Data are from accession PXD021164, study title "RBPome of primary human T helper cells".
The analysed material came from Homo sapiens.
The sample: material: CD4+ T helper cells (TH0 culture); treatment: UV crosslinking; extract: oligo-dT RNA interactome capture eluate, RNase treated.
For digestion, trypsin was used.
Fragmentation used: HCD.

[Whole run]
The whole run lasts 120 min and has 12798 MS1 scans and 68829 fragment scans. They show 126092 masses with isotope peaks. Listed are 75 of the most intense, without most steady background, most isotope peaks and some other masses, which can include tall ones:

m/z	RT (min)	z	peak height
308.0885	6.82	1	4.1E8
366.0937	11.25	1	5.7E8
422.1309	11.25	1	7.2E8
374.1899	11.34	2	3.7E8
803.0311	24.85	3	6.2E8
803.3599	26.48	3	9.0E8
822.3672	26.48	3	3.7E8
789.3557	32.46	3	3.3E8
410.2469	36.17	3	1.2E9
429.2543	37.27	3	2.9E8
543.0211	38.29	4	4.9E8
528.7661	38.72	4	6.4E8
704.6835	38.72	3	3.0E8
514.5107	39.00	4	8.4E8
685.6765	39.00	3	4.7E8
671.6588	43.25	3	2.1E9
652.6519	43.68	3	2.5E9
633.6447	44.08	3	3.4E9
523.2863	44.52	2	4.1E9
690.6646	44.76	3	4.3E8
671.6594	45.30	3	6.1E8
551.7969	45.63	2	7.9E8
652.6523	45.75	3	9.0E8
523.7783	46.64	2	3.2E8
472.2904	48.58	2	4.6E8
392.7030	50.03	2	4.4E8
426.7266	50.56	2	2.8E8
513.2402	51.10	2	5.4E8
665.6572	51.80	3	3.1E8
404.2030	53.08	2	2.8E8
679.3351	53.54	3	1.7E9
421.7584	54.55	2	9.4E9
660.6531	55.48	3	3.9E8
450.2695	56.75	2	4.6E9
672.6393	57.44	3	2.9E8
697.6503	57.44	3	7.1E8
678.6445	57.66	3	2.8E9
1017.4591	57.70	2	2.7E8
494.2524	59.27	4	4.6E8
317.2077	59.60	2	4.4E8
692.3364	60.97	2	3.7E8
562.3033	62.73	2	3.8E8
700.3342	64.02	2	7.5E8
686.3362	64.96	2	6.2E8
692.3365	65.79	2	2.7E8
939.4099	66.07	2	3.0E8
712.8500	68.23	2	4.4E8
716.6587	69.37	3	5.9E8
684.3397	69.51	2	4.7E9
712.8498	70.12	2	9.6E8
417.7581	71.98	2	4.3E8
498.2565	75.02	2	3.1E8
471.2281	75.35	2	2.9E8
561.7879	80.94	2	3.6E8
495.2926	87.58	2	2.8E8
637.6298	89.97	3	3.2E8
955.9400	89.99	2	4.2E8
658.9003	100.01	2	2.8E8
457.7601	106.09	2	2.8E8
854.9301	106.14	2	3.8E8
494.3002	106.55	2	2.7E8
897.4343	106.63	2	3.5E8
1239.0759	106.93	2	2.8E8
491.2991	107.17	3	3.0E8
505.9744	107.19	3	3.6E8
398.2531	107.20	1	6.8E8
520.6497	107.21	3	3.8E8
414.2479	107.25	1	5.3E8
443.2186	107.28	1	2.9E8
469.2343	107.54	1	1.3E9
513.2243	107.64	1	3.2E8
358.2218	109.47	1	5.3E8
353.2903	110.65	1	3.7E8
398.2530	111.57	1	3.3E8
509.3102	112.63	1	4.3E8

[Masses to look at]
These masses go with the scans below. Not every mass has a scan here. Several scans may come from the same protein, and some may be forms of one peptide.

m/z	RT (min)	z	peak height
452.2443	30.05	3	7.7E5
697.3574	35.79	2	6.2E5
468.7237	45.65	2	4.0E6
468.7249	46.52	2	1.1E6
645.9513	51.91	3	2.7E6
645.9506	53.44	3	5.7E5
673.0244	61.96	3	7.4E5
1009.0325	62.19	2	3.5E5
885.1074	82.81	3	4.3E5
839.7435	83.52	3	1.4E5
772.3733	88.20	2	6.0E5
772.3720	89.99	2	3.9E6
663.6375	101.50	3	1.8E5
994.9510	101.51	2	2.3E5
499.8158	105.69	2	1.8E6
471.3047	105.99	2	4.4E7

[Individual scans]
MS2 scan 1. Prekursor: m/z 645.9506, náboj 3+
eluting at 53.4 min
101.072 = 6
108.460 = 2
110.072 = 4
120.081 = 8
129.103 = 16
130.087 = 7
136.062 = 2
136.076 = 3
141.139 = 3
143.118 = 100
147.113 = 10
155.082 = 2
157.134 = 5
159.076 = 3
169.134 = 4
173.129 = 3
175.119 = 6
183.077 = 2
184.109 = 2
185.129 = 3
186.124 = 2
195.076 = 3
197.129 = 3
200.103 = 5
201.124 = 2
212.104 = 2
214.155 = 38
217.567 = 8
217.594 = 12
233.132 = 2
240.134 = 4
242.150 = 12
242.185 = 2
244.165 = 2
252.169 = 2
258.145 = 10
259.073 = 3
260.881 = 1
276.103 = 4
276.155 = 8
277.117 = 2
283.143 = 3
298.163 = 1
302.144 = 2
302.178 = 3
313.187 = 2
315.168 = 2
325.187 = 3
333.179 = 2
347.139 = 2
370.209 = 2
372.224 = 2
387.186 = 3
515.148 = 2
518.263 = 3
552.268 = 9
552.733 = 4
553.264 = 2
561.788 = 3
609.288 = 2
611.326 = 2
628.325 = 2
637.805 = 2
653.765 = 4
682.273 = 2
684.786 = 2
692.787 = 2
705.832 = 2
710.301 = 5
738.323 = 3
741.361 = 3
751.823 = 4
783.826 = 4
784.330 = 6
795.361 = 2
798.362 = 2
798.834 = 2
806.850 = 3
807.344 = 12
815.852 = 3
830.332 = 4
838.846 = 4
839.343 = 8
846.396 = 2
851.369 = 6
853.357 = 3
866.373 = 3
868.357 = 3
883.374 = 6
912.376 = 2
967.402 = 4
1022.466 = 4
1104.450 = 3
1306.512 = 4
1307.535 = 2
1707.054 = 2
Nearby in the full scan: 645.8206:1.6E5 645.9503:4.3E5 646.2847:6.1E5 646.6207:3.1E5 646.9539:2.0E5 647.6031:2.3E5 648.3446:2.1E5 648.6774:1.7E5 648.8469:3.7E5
First choice: [+57.0215]-LAQM[+15.9949]ISDHNDADFEEK (85%)
Protein: Ubiquitin-associated protein 2-like (UBAP2L, Q14157)
Fragment annotation: imm Q at 101.072, imm H at 110.072, imm F at 120.081, y1-H2O at 129.103, y1-NH3 at 130.087, a1 at 143.118, y1 at 147.113, internal-IS-CO at 173.129, internal-AQ at 200.103, internal-IS at 201.124, a2 at 214.155, b2 at 242.150, y2-H2O at 258.145, internal-QM[+15.9949] at 276.103, y2 at 276.155, internal-FE at 277.117, internal-AQM[+15.9949] at 347.139, b3 at 370.209, y3-H2O at 387.186, y4 at 552.268, y9++ at 552.733, y11++ at 653.765, b12++ at 692.787, y12++ at 710.301, y6 at 738.323, y13-CH4SO++ at 751.823, y13++ at 783.826, y13++ 13C at 784.330, y14-H2O++ at 838.846, y14-NH3++ at 839.343, y15-CH4SO++ at 851.369, y7 at 853.357, y15++ at 883.374, y8 at 967.402, y9 at 1104.450, y11 at 1306.512

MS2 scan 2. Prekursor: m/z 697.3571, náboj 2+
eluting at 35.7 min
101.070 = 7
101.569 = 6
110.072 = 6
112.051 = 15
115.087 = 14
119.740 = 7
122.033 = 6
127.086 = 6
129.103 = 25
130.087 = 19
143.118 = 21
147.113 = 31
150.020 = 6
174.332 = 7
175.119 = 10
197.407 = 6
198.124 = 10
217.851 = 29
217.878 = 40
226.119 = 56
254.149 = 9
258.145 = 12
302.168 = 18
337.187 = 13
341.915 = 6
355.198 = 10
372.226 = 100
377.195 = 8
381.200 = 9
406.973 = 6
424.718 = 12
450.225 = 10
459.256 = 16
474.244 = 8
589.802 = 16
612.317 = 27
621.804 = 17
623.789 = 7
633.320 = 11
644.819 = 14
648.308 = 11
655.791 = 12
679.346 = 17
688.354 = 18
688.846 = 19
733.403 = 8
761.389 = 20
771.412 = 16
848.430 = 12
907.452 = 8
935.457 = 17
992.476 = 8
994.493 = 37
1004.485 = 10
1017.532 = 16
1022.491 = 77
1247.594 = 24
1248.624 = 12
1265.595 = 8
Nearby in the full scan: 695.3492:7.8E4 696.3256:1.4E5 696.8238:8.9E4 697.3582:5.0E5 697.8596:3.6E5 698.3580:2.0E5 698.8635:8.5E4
First choice: [+57.0215]-RYPSSISSSPQK (65%)
Protein: Ubiquitin-associated protein 2-like (UBAP2L, Q14157), if the peptide is right
Fragment annotation: imm Q at 101.070, y1-H2O at 129.103, y1-NH3 at 130.087, y1 at 147.113, internal-PQ-CO at 198.124, internal-PQ at 226.119, y2-NH3 at 258.145, y3-NH3 at 355.198, y3 at 372.226, b2 at 377.195, b6++ at 381.200, b7++ at 424.718, y4 at 459.256, b3 at 474.244, y6 at 633.320, b5 at 648.308, precursor-H2O++ at 688.354, precursor-NH3++ at 688.846, a6 at 733.403, b6 at 761.389, b7 at 848.430, b8 at 935.457, a9 at 994.493, b9-H2O at 1004.485, y10 at 1017.532, b9 at 1022.491, b11 at 1247.594

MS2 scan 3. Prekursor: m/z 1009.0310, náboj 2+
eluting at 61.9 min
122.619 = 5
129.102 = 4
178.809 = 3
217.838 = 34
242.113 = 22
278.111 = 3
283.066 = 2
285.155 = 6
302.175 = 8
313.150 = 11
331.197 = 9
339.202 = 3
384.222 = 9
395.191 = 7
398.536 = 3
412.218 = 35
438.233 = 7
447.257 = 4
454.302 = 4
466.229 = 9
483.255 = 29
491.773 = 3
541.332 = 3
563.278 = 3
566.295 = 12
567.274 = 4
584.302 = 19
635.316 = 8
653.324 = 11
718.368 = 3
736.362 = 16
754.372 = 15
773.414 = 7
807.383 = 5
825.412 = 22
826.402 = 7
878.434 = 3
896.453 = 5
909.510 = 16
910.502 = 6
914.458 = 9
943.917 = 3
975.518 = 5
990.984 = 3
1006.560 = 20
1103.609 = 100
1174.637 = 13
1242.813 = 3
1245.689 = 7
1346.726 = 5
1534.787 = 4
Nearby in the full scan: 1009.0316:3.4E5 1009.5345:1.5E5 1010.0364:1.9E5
First choice: [+57.0215]-SPAVATSTAAPPPPSSPLPSK (45%)
Protein: Ubiquitin-associated protein 2-like (UBAP2L, Q14157), if the peptide is right
Fragment annotation: y1-H2O at 129.102, b2 at 242.113, a3 at 285.155, b3 at 313.150, y3 at 331.197, internal-PAVA at 339.202, a4 at 384.222, b4 at 412.218, internal-PPPSS at 466.229, b5 at 483.255, y5 at 541.332, internal-PPPPSS at 563.278, b6-H2O at 566.295, b6 at 584.302, b7-H2O at 653.324, b8-H2O at 754.372, b9-H2O at 825.412, b10-H2O at 896.453, y9 at 909.510, b10 at 914.458, y10 at 1006.560, y11 at 1103.609, y12 at 1174.637, y13 at 1245.689, y14 at 1346.726, y16 at 1534.787

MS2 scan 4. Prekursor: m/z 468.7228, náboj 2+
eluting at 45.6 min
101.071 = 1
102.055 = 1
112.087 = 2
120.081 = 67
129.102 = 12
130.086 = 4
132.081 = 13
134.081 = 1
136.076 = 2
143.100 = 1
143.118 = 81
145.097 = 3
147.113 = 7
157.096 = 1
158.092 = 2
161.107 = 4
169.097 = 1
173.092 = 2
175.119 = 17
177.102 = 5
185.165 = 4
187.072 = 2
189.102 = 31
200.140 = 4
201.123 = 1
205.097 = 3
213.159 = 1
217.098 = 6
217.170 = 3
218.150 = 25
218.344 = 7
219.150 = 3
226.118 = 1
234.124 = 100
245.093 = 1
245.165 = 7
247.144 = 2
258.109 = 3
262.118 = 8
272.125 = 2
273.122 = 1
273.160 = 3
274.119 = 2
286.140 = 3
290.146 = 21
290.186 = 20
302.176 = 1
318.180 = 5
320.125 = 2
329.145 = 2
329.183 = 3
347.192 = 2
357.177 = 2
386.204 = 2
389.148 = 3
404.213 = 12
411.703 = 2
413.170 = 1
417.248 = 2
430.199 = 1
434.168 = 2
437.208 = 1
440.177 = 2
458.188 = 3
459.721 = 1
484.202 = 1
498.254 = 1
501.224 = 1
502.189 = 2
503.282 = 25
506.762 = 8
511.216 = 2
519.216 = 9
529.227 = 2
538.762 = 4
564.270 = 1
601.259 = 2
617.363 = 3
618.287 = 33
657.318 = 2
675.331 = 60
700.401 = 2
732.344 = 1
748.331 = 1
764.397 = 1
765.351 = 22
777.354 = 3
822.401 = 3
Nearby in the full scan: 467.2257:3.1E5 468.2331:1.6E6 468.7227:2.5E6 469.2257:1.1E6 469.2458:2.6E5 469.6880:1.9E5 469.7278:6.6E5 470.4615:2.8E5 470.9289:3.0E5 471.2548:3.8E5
First choice: [+57.0215]-GFGDVGEAK (70%)
Protein: Ubiquitin-associated protein 2-like (UBAP2L, Q14157), if the peptide is right
Fragment annotation: imm E at 102.055, imm F at 120.081, y1-H2O at 129.102, y1-NH3 at 130.086, y1 at 147.113, internal-VG at 157.096, internal-FG-CO at 177.102, internal-GE at 187.072, y2-H2O at 200.140, y2-NH3 at 201.123, internal-FG at 205.097, y2 at 218.150, a2 at 234.124, internal-GEA at 258.109, b2 at 262.118, internal-GDV at 272.125, internal-VGE at 286.140, internal-FGD at 320.125, internal-GDVG at 329.145, y3-H2O at 329.183, y3 at 347.192, internal-VGEA at 357.177, y4-H2O at 386.204, y4 at 404.213, y8++ at 411.703, b4 at 434.168, precursor-H2O++ at 459.721, y5 at 503.282, y7-H2O at 657.318, y7 at 675.331, y8 at 822.401

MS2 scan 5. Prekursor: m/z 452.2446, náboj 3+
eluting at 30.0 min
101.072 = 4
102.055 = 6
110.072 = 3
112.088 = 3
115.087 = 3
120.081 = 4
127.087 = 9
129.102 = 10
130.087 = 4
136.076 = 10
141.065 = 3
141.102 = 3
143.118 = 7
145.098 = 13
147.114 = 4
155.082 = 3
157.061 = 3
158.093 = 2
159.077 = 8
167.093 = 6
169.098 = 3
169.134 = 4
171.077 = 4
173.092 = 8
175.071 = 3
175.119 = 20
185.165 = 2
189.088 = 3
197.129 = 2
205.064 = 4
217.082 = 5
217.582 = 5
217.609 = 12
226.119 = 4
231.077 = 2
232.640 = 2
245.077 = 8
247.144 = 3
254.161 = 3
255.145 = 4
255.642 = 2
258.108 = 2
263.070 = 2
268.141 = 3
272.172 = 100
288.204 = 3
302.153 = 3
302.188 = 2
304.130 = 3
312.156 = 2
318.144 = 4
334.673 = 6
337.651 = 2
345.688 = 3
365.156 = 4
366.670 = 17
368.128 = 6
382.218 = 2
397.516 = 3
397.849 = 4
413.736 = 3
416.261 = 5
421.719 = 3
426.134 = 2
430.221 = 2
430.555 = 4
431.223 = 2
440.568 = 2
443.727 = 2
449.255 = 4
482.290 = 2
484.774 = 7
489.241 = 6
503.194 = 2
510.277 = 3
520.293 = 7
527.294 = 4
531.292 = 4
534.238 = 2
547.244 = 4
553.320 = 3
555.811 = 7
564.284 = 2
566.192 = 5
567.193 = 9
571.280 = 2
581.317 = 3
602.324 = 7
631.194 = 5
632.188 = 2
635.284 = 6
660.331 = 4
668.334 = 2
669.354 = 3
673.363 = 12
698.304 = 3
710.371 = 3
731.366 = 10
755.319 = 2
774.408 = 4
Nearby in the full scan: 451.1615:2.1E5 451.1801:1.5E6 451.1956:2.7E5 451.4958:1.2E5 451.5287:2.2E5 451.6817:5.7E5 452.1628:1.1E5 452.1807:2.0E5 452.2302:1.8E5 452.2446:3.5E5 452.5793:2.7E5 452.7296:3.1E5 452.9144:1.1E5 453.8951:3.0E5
First choice: QRPQATAE[+57.0215]QIR (40%)
Protein: Ubiquitin-associated protein 2-like (UBAP2L, Q14157), if the peptide is right
Fragment annotation: a1 at 101.072, imm R-NH3 at 112.088, y1-NH3 at 158.093, y1 at 175.119, b4++ at 255.642, b2-NH3 at 268.141, y2 at 288.204, b3 at 382.218, y3 at 416.261, b4 at 510.277, a5 at 553.320, b5-NH3 at 564.284, b5 at 581.317, y4 at 602.324, y5 at 673.363, y6 at 774.408

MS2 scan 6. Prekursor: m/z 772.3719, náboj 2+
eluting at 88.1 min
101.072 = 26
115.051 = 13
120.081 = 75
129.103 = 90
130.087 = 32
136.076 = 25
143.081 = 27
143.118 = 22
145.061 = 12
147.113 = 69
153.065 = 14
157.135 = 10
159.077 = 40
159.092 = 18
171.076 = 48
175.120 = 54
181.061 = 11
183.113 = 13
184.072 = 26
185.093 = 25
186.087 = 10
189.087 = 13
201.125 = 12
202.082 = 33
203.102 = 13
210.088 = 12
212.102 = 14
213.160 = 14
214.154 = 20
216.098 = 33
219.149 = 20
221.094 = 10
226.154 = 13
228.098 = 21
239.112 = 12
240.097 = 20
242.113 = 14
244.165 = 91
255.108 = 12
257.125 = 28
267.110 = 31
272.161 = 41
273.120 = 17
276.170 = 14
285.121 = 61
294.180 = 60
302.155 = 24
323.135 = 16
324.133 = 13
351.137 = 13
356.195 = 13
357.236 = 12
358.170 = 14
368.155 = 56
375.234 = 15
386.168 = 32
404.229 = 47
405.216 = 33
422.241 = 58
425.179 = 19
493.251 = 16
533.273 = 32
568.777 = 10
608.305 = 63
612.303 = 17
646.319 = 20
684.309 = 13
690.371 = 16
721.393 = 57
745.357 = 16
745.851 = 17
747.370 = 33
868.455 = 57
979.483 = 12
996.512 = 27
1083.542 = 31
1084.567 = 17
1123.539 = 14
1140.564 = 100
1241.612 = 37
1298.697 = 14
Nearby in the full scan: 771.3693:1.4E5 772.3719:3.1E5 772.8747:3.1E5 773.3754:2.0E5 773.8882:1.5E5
First choice: GGSTTGSQFLE[+57.0215]QFK (90%)
Protein: Ubiquitin-associated protein 2-like (UBAP2L, Q14157)
Fragment annotation: imm Q at 101.072, b2 at 115.051, imm F at 120.081, y1-H2O at 129.103, y1-NH3 at 130.087, internal-GS at 145.061, y1 at 147.113, internal-TG at 159.077, internal-ST-H2O at 171.076, b3-H2O at 184.072, internal-TT-H2O at 185.093, internal-ST at 189.087, b3 at 202.082, internal-TT at 203.102, internal-SQ at 216.098, internal-GSQ-H2O at 255.108, internal-GSQ at 273.120, y2-H2O at 276.170, b4-H2O at 285.121, y2 at 294.180, b5-H2O at 386.168, y3-H2O at 404.229, y3-NH3 at 405.216, y3 at 422.241, y8-H2O++ at 533.273, y4 at 608.305, y10-H2O++ at 612.303, y5 at 721.393, y6 at 868.455, y7-NH3 at 979.483, y7 at 996.512, y8 at 1083.542, y9-NH3 at 1123.539, y9 at 1140.564, y10 at 1241.612

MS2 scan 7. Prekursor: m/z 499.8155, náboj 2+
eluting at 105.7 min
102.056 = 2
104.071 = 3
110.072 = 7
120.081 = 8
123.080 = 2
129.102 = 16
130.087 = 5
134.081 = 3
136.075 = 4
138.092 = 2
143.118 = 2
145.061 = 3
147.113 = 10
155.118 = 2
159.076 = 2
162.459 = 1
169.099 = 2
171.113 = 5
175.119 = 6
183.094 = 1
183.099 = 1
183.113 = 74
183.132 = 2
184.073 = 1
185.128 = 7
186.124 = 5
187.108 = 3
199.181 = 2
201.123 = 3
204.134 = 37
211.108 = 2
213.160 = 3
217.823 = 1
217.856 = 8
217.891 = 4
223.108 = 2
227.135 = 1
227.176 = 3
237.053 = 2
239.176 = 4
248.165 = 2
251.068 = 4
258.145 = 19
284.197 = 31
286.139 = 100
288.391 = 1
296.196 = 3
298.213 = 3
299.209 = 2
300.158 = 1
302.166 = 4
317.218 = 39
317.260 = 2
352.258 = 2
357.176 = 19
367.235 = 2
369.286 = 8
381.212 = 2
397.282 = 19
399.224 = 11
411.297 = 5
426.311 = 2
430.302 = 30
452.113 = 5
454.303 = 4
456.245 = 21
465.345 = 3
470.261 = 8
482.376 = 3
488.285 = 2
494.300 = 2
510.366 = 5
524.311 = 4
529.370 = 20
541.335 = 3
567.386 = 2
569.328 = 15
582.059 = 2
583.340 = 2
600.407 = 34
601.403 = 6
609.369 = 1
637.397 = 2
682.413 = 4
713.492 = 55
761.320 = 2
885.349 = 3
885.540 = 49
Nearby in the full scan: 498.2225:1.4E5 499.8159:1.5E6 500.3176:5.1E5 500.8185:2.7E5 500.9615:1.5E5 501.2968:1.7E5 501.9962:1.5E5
First choice: ID[+57.0215]LAVLLGK (70%); or [+57.0215]-IDLAVLLGK (20%)
Protein: Ubiquitin-associated protein 2-like (UBAP2L, Q14157)
Fragment annotation for the first candidate: y1-H2O at 129.102, y1-NH3 at 130.087, internal-AV-CO at 143.118, y1 at 147.113, internal-AV at 171.113, internal-LA at 185.128, y2-H2O at 186.124, y2-NH3 at 187.108, internal-LL-CO at 199.181, y2 at 204.134, internal-VL at 213.160, internal-LL at 227.176, a2 at 258.145, internal-LAV at 284.197, b2 at 286.139, y3-H2O at 299.209, y3 at 317.218, internal-D[+57.0215]LA at 357.176, b3-H2O at 381.212, internal-LAVL at 397.282, b3 at 399.224, y4 at 430.302, internal-D[+57.0215]LAV at 456.245, b4 at 470.261, y5 at 529.370, a5 at 541.335, b5 at 569.328, y6 at 600.407, b6 at 682.413, y7 at 713.492, y8 at 885.540

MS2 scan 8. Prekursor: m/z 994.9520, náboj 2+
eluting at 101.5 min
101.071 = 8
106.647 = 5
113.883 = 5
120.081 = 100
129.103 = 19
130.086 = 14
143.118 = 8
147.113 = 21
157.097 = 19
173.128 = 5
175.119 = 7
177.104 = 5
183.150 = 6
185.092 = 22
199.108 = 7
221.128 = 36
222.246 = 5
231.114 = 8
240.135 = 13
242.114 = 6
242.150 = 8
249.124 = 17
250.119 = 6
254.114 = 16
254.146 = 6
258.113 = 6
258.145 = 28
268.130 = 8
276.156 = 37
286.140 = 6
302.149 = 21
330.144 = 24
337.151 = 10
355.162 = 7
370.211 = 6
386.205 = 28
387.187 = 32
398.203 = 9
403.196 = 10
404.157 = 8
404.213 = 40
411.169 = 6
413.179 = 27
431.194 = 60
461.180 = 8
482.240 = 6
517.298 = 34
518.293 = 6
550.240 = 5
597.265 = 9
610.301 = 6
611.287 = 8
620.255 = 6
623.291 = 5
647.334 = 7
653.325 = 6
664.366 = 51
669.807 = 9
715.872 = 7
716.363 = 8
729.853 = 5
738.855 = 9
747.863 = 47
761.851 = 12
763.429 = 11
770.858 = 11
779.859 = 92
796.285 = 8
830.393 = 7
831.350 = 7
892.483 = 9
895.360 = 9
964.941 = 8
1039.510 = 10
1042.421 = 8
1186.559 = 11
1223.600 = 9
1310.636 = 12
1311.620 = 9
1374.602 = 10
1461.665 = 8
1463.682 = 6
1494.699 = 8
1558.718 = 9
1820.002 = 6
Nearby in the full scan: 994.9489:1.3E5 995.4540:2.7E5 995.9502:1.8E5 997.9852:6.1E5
First choice: [-17.0265]-QAFTPSSTM[+15.9949]M[+15.9949]EVFLQEK (99%)
Protein: Ubiquitin-associated protein 2-like (UBAP2L, Q14157)
Fragment annotation: imm Q at 101.071, imm F at 120.081, y1-H2O at 129.103, y1-NH3 at 130.086, y1 at 147.113, internal-PS-CO at 157.097, internal-PS at 185.092, internal-TP at 199.108, internal-FT-CO at 221.128, internal-FT-H2O at 231.114, internal-LQ at 242.150, internal-FT at 249.124, y2-H2O at 258.145, internal-TPS-H2O at 268.130, y2 at 276.156, internal-TPS at 286.140, a3 at 302.149, b3 at 330.144, y3-H2O at 386.205, y3-NH3 at 387.187, a4 at 403.196, y3 at 404.213, b4-H2O at 413.179, b4 at 431.194, y4 at 517.298, b6-H2O at 597.265, y5-NH3 at 647.334, y5 at 664.366, y13-CH4SO++ at 747.863, y6 at 763.429, y13-H2O++ at 770.858, y13++ at 779.859, y14++ at 830.393, y7 at 892.483, y8 at 1039.510, y9 at 1186.559, y10-CH4SO at 1223.600, y11-CH4SO at 1310.636, y12 at 1461.665, y13 at 1558.718

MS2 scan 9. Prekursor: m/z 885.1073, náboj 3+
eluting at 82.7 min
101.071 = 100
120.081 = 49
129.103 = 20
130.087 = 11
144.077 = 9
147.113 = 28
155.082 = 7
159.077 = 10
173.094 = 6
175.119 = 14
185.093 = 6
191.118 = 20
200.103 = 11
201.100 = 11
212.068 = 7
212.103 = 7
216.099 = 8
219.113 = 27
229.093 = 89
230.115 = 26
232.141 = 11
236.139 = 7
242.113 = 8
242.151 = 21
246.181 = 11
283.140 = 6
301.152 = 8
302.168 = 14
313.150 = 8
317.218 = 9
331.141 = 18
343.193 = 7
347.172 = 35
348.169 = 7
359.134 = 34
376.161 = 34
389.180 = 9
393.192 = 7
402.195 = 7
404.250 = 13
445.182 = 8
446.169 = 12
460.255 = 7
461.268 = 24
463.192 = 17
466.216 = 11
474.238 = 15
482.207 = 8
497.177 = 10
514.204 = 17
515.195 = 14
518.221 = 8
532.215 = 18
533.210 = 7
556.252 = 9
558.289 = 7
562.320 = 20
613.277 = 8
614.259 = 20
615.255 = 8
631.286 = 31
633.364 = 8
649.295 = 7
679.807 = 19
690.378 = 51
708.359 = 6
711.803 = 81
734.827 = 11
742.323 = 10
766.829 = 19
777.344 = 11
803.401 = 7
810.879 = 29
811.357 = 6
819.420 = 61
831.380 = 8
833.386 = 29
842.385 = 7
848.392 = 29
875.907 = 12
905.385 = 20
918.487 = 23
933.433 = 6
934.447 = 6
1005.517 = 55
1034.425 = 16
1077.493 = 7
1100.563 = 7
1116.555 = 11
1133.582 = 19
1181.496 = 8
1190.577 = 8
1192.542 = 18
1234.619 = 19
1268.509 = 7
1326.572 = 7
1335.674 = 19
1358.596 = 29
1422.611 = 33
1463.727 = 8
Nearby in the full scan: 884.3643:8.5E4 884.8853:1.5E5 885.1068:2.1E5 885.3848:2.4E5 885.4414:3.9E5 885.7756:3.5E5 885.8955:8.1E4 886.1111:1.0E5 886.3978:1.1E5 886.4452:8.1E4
First choice: [+57.0215]-NGFSSVQATQLQTTQSVEGATGSAVK (75%)
Protein: Ubiquitin-associated protein 2-like (UBAP2L, Q14157), if the peptide is right
Fragment annotation: imm Q at 101.071, imm F at 120.081, y1-H2O at 129.103, y1-NH3 at 130.087, a1 at 144.077, y1 at 147.113, internal-AT-H2O at 155.082, internal-TG at 159.077, internal-AT at 173.094, internal-QA at 200.103, a2 at 201.100, b2-NH3 at 212.068, internal-TQ-H2O at 212.103, internal-QS at 216.099, b2 at 229.093, internal-TQ at 230.115, internal-QL at 242.151, y2 at 246.181, internal-QAT-H2O at 283.140, internal-QAT at 301.152, y3 at 317.218, a3 at 348.169, b3-NH3 at 359.134, b3 at 376.161, internal-SSVQ at 402.195, y4 at 404.250, b4-H2O at 445.182, b4-NH3 at 446.169, y5 at 461.268, b4 at 463.192, b5-H2O at 532.215, y12-H2O++ at 558.289, y6 at 562.320, b6-H2O at 631.286, b6 at 649.295, y8 at 690.378, b7 at 777.344, y9 at 819.420, b8 at 848.392, y10 at 918.487, y11 at 1005.517, b10 at 1077.493, y12-NH3 at 1116.555, y12 at 1133.582, b11 at 1190.577, y13 at 1234.619, y14 at 1335.674, y15 at 1463.727

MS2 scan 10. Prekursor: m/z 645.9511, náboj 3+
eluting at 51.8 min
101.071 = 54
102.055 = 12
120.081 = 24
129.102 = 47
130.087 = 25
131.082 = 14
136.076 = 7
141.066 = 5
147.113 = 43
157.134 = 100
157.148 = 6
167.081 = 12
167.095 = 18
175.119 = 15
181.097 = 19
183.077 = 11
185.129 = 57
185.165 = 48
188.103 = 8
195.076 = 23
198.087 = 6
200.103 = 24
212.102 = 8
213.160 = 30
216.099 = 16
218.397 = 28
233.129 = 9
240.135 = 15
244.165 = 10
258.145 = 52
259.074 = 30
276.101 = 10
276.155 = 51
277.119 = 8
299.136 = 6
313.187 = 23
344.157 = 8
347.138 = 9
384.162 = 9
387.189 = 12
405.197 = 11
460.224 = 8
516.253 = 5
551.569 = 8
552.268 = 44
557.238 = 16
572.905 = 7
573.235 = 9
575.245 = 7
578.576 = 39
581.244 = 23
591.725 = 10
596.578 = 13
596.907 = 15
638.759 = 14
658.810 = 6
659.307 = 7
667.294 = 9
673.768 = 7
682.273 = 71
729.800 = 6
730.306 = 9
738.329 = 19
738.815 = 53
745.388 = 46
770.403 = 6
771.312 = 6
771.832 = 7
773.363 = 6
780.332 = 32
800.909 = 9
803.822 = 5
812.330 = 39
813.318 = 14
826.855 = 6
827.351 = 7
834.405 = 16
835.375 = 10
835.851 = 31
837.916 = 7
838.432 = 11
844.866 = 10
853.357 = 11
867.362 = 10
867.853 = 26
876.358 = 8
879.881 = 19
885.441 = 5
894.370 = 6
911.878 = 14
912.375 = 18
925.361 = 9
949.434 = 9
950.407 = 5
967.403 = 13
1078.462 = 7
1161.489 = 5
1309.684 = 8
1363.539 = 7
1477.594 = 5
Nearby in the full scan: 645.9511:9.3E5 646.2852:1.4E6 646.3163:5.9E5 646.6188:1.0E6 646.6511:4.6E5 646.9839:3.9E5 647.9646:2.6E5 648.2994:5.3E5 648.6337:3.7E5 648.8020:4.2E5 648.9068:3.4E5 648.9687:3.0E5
Same precursor as scan 1, but 2 min earlier. A modification may sit on another residue here, which would move the fragments between the two sites. The peaks in common include that scan's y1, y2, y4, y6, y7 and y8.
First choice: LAQM[+15.9949]ISDH[+57.0215]NDADFEEK (90%)
Protein: Ubiquitin-associated protein 2-like (UBAP2L, Q14157)
Fragment annotation: imm Q at 101.071, imm E at 102.055, imm F at 120.081, y1-H2O at 129.102, y1-NH3 at 130.087, y1 at 147.113, a2 at 157.134, b2 at 185.129, internal-AQ at 200.103, y2-H2O at 258.145, internal-QM[+15.9949] at 276.101, y2 at 276.155, internal-FE at 277.119, b3 at 313.187, internal-AQM[+15.9949] at 347.138, y3-H2O at 387.189, y3 at 405.197, b4 at 460.224, y4 at 552.268, y9++ at 581.244, y10++ at 638.759, y5 at 667.294, y11++ at 682.273, y12-NH3++ at 730.306, y6 at 738.329, y12++ at 738.815, y13-CH4SO++ at 780.332, y13-NH3++ at 803.822, y13++ at 812.330, y7 at 853.357, y14-H2O++ at 867.362, y14-NH3++ at 867.853, y14++ at 876.358, y15-CH4SO++ at 879.881, y15++ at 911.878, y15++ 13C at 912.375, y8 at 967.403, y9 at 1161.489, y11 at 1363.539

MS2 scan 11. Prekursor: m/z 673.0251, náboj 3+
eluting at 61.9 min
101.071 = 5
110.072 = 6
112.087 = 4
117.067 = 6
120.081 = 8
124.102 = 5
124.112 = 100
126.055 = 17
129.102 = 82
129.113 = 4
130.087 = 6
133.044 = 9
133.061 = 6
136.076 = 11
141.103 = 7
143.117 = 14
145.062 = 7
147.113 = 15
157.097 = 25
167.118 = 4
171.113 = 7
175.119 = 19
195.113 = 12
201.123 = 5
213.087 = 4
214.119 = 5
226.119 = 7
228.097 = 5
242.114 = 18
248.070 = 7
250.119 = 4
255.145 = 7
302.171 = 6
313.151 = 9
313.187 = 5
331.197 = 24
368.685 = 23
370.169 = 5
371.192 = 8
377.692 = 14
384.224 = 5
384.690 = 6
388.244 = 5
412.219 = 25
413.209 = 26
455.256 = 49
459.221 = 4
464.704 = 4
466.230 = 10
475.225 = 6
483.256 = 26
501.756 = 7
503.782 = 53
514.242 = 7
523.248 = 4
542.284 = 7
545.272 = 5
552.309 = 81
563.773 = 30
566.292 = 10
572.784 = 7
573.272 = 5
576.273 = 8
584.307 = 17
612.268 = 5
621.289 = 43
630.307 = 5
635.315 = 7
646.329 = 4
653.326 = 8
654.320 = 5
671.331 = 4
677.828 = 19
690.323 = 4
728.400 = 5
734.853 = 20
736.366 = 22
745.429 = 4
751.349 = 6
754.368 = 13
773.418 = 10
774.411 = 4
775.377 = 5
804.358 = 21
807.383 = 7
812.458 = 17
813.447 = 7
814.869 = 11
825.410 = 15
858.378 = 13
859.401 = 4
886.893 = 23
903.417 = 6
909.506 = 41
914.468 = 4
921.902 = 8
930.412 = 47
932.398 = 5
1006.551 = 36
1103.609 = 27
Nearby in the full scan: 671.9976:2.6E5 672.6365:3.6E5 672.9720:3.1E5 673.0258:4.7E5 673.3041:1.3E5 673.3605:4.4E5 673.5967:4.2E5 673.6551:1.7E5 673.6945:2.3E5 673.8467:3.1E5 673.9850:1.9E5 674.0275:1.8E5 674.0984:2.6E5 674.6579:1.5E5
First choice: [+57.0215]-SPAVATSTAAPPPPSSPLPSK (70%)
Protein: Ubiquitin-associated protein 2-like (UBAP2L, Q14157), if the peptide is right
Fragment annotation: a1 at 117.067, y1-H2O at 129.102, y1-NH3 at 130.087, b1 at 145.062, y1 at 147.113, y3-H2O++ at 157.097, a2 at 214.119, b2 at 242.114, b3 at 313.151, y3-H2O at 313.187, y3 at 331.197, a4 at 384.224, b4 at 412.219, y9++ at 455.256, internal-PPPSS at 466.230, b5 at 483.256, y10++ at 503.782, y11++ at 552.309, b6-H2O at 566.292, b6 at 584.307, b7-H2O at 653.326, b7 at 671.331, b8-H2O at 754.368, y8 at 812.458, b9-H2O at 825.410, y9 at 909.506, y10 at 1006.551, y11 at 1103.609

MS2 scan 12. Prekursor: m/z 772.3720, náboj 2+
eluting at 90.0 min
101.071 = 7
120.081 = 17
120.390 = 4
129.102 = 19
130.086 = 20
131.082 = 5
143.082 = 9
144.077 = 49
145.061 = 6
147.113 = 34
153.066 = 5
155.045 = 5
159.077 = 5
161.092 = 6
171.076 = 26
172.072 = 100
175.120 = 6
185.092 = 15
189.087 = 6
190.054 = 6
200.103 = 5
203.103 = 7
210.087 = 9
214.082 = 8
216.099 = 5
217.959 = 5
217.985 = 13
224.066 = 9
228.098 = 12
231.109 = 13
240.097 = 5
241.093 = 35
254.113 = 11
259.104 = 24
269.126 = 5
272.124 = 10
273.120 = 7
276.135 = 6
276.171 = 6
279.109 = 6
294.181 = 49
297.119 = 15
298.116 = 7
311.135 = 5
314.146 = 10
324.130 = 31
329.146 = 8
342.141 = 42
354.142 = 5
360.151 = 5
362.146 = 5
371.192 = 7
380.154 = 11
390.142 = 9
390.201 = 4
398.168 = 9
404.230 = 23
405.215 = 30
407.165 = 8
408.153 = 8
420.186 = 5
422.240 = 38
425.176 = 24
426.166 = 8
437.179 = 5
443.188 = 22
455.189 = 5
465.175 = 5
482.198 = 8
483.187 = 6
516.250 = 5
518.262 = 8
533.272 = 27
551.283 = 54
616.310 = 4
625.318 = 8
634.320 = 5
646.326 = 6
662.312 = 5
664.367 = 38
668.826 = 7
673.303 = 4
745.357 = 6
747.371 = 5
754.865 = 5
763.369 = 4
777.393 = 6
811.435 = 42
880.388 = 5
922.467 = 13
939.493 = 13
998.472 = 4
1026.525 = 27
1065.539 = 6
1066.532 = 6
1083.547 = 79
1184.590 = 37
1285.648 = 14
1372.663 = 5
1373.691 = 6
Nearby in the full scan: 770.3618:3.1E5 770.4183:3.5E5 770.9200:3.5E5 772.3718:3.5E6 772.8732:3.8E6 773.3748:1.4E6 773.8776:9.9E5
The same precursor as scan 6, but 2 min later. A modification may sit on another residue here, which would move the fragments between the two sites. Recurring here: that scan's y1, y2 and y3.
First choice: [+57.0215]-GGSTTGSQFLEQFK (75%)
Protein: Ubiquitin-associated protein 2-like (UBAP2L, Q14157), if the peptide is right
Fragment annotation: imm Q at 101.071, imm F at 120.081, y1-H2O at 129.102, y1-NH3 at 130.086, internal-TG-CO at 131.082, a2 at 144.077, internal-GS at 145.061, y1 at 147.113, internal-TG at 159.077, internal-ST-CO at 161.092, internal-ST-H2O at 171.076, b2 at 172.072, internal-TT-H2O at 185.092, internal-ST at 189.087, internal-TT at 203.103, internal-SQ at 216.099, a3 at 231.109, b3-H2O at 241.093, b3 at 259.104, internal-GSQ at 273.120, internal-QF at 276.135, y2-H2O at 276.171, y2 at 294.181, b4-H2O at 342.141, b4 at 360.151, internal-LEQ at 371.192, internal-FLE at 390.201, y3-H2O at 404.230, y3-NH3 at 405.215, internal-GSQF at 420.186, y3 at 422.240, b5-H2O at 443.188, internal-QFLE at 518.262, y4-H2O at 533.272, y4 at 551.283, y11-H2O++ at 634.320, y5 at 664.367, precursor-H2O++ at 763.369, y6 at 811.435, b9 at 880.388, y7-NH3 at 922.467, y7 at 939.493, y8 at 1026.525, y9-H2O at 1065.539, y9 at 1083.547, y10 at 1184.590, y11 at 1285.648, y12 at 1372.663

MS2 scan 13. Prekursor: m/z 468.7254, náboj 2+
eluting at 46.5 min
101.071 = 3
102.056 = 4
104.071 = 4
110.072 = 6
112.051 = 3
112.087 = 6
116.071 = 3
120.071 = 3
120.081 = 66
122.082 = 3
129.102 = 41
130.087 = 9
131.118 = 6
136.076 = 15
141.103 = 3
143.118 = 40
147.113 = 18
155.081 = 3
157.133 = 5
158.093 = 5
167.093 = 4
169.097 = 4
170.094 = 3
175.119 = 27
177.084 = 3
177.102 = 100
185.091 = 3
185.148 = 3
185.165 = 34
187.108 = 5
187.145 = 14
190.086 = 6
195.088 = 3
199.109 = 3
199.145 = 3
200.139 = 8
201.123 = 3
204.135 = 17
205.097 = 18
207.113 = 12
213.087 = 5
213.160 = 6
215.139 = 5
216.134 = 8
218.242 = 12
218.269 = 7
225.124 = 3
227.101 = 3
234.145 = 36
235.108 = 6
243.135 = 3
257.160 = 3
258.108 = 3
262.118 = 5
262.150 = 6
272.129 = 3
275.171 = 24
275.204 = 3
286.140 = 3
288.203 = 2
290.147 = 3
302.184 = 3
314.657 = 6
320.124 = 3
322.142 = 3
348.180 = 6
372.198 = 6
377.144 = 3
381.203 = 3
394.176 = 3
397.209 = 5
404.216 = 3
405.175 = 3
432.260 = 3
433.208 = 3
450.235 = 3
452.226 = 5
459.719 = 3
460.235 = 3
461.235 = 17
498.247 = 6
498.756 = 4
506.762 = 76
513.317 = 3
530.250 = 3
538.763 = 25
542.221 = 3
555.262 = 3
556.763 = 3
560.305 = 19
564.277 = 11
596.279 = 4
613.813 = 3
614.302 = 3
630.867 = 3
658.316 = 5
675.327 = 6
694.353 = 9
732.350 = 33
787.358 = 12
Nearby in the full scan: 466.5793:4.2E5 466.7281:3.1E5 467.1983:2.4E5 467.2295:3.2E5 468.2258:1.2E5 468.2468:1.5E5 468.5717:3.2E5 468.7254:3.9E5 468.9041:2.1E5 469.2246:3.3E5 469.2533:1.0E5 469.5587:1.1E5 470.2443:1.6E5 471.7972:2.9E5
First choice: GFGDVGE[+57.0215]AK (50%)
Protein: Ubiquitin-associated protein 2-like (UBAP2L, Q14157), if the peptide is right
Fragment annotation: imm F at 120.081, y1-H2O at 129.102, y1-NH3 at 130.087, y1 at 147.113, a2 at 177.102, y2-H2O at 200.139, y2-NH3 at 201.123, b2 at 205.097, b3 at 262.118, internal-FGD at 320.124, b4 at 377.144, y3 at 404.216, precursor-H2O++ at 459.719, y4 at 461.235, y5 at 560.305, y6 at 675.327, y7 at 732.350

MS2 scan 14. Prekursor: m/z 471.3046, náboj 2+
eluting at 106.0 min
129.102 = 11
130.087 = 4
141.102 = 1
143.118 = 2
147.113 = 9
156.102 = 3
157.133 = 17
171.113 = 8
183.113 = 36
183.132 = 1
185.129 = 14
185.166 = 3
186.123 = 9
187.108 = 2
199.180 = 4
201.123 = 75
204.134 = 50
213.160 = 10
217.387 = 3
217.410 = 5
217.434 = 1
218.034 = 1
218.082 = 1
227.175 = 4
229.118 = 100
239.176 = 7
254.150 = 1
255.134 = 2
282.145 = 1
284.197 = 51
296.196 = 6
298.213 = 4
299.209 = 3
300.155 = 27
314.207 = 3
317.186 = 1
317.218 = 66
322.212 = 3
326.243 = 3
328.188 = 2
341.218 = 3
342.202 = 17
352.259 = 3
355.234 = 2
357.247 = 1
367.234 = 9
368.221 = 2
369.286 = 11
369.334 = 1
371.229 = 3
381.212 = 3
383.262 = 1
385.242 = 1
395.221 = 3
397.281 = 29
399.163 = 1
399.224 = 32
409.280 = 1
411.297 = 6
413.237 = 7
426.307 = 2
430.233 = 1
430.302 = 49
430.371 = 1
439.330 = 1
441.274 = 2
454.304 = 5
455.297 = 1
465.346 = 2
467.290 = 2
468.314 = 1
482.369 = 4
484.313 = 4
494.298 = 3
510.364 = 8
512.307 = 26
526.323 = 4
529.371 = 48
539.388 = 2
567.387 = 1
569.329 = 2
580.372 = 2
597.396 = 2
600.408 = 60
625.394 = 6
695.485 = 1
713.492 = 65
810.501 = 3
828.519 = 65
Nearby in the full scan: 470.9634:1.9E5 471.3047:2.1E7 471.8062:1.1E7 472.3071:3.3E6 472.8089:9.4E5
First choice: IDLAVLLGK (99%)
Protein: Ubiquitin-associated protein 2-like (UBAP2L, Q14157)
Fragment annotation: y1-H2O at 129.102, y1-NH3 at 130.087, internal-AV-CO at 143.118, y1 at 147.113, internal-LA-CO at 157.133, internal-AV at 171.113, internal-LA at 185.129, internal-VL-CO at 185.166, y2-H2O at 186.123, y2-NH3 at 187.108, internal-LL-CO at 199.180, a2 at 201.123, y2 at 204.134, internal-VL at 213.160, internal-LL at 227.175, b2 at 229.118, internal-LAV at 284.197, y3-H2O at 299.209, internal-DLA at 300.155, a3 at 314.207, y3 at 317.218, internal-VLL at 326.243, b3 at 342.202, y7++ at 357.247, internal-VLLG at 383.262, a4 at 385.242, internal-LAVL at 397.281, internal-DLAV at 399.224, b4 at 413.237, y4 at 430.302, a5 at 484.313, b5-H2O at 494.298, b5 at 512.307, y5 at 529.371, a6 at 597.396, y6 at 600.408, b6 at 625.394, y7 at 713.492, y8-H2O at 810.501, y8 at 828.519

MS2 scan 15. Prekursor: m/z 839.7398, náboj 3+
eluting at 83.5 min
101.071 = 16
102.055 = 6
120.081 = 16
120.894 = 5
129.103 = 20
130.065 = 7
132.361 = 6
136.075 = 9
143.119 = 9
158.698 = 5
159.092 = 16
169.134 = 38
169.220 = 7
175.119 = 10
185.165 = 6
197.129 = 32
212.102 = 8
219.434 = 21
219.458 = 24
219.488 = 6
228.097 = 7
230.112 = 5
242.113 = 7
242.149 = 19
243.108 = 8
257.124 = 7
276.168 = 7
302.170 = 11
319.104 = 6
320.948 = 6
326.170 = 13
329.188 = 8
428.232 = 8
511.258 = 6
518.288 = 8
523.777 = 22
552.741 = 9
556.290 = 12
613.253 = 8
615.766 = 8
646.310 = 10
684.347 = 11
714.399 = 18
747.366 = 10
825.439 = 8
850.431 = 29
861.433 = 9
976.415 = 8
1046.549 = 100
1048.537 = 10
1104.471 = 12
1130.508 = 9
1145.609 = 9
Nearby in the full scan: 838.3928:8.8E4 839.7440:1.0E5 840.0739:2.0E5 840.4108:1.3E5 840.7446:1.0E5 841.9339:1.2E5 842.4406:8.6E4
First choice: AAVWGAQGQNC[+57.0215]TQVPVSSASELTR (90%)
Protein: Isoform 3 of Zinc finger CCCH-type antiviral protein 1 (ZC3HAV1, Q7Z2W4-3)
Fragment annotation: imm Q at 101.071, imm E at 102.055, imm W at 159.092, y1 at 175.119, b3 at 242.149, internal-GAQ at 257.124, y2 at 276.168, b4 at 428.232, y4 at 518.288, y10++ at 523.777, b6 at 556.290, b7 at 684.347, y8 at 850.431, y10 at 1046.549, y11 at 1145.609

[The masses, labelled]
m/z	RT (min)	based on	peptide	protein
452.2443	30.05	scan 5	QRPQATAE[+57.0215]QIR (only a guess)	UBAP2L, if the peptide is right
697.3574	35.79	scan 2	[+57.0215]-RYPSSISSSPQK (uncertain)	UBAP2L, if the peptide is right
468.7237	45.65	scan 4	[+57.0215]-GFGDVGEAK (uncertain)	UBAP2L, if the peptide is right
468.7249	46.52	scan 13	GFGDVGE[+57.0215]AK (only a guess)	UBAP2L, if the peptide is right
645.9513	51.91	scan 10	LAQM[+15.9949]ISDH[+57.0215]NDADFEEK	UBAP2L
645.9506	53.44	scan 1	[+57.0215]-LAQM[+15.9949]ISDHNDADFEEK	UBAP2L
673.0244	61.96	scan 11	[+57.0215]-SPAVATSTAAPPPPSSPLPSK (uncertain)	UBAP2L, if the peptide is right
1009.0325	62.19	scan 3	[+57.0215]-SPAVATSTAAPPPPSSPLPSK (only a guess)	UBAP2L, if the peptide is right
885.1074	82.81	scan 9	[+57.0215]-NGFSSVQATQLQTTQSVEGATGSAVK (uncertain)	UBAP2L, if the peptide is right
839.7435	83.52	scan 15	AAVWGAQGQNC[+57.0215]TQVPVSSASELTR	ZC3HAV1
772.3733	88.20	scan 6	GGSTTGSQFLE[+57.0215]QFK	UBAP2L
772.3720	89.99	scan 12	[+57.0215]-GGSTTGSQFLEQFK (uncertain)	UBAP2L, if the peptide is right
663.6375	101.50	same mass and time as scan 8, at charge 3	[-17.0265]-QAFTPSSTM[+15.9949]M[+15.9949]EVFLQEK	UBAP2L
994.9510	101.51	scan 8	[-17.0265]-QAFTPSSTM[+15.9949]M[+15.9949]EVFLQEK	UBAP2L
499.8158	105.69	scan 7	ID[+57.0215]LAVLLGK (site uncertain)	UBAP2L
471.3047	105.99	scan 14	IDLAVLLGK	UBAP2L

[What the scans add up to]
- Scans 1, 6, 7, 8, 10 and 14: 4 peptides of Ubiquitin-associated protein 2-like (UBAP2L, Q14157). These scans cover residues 38-53, 282-290, 354-367 and 422-438 of its 1087 residues. Scans 2, 3, 4, 5, 9, 11, 12 and 13 may belong here too.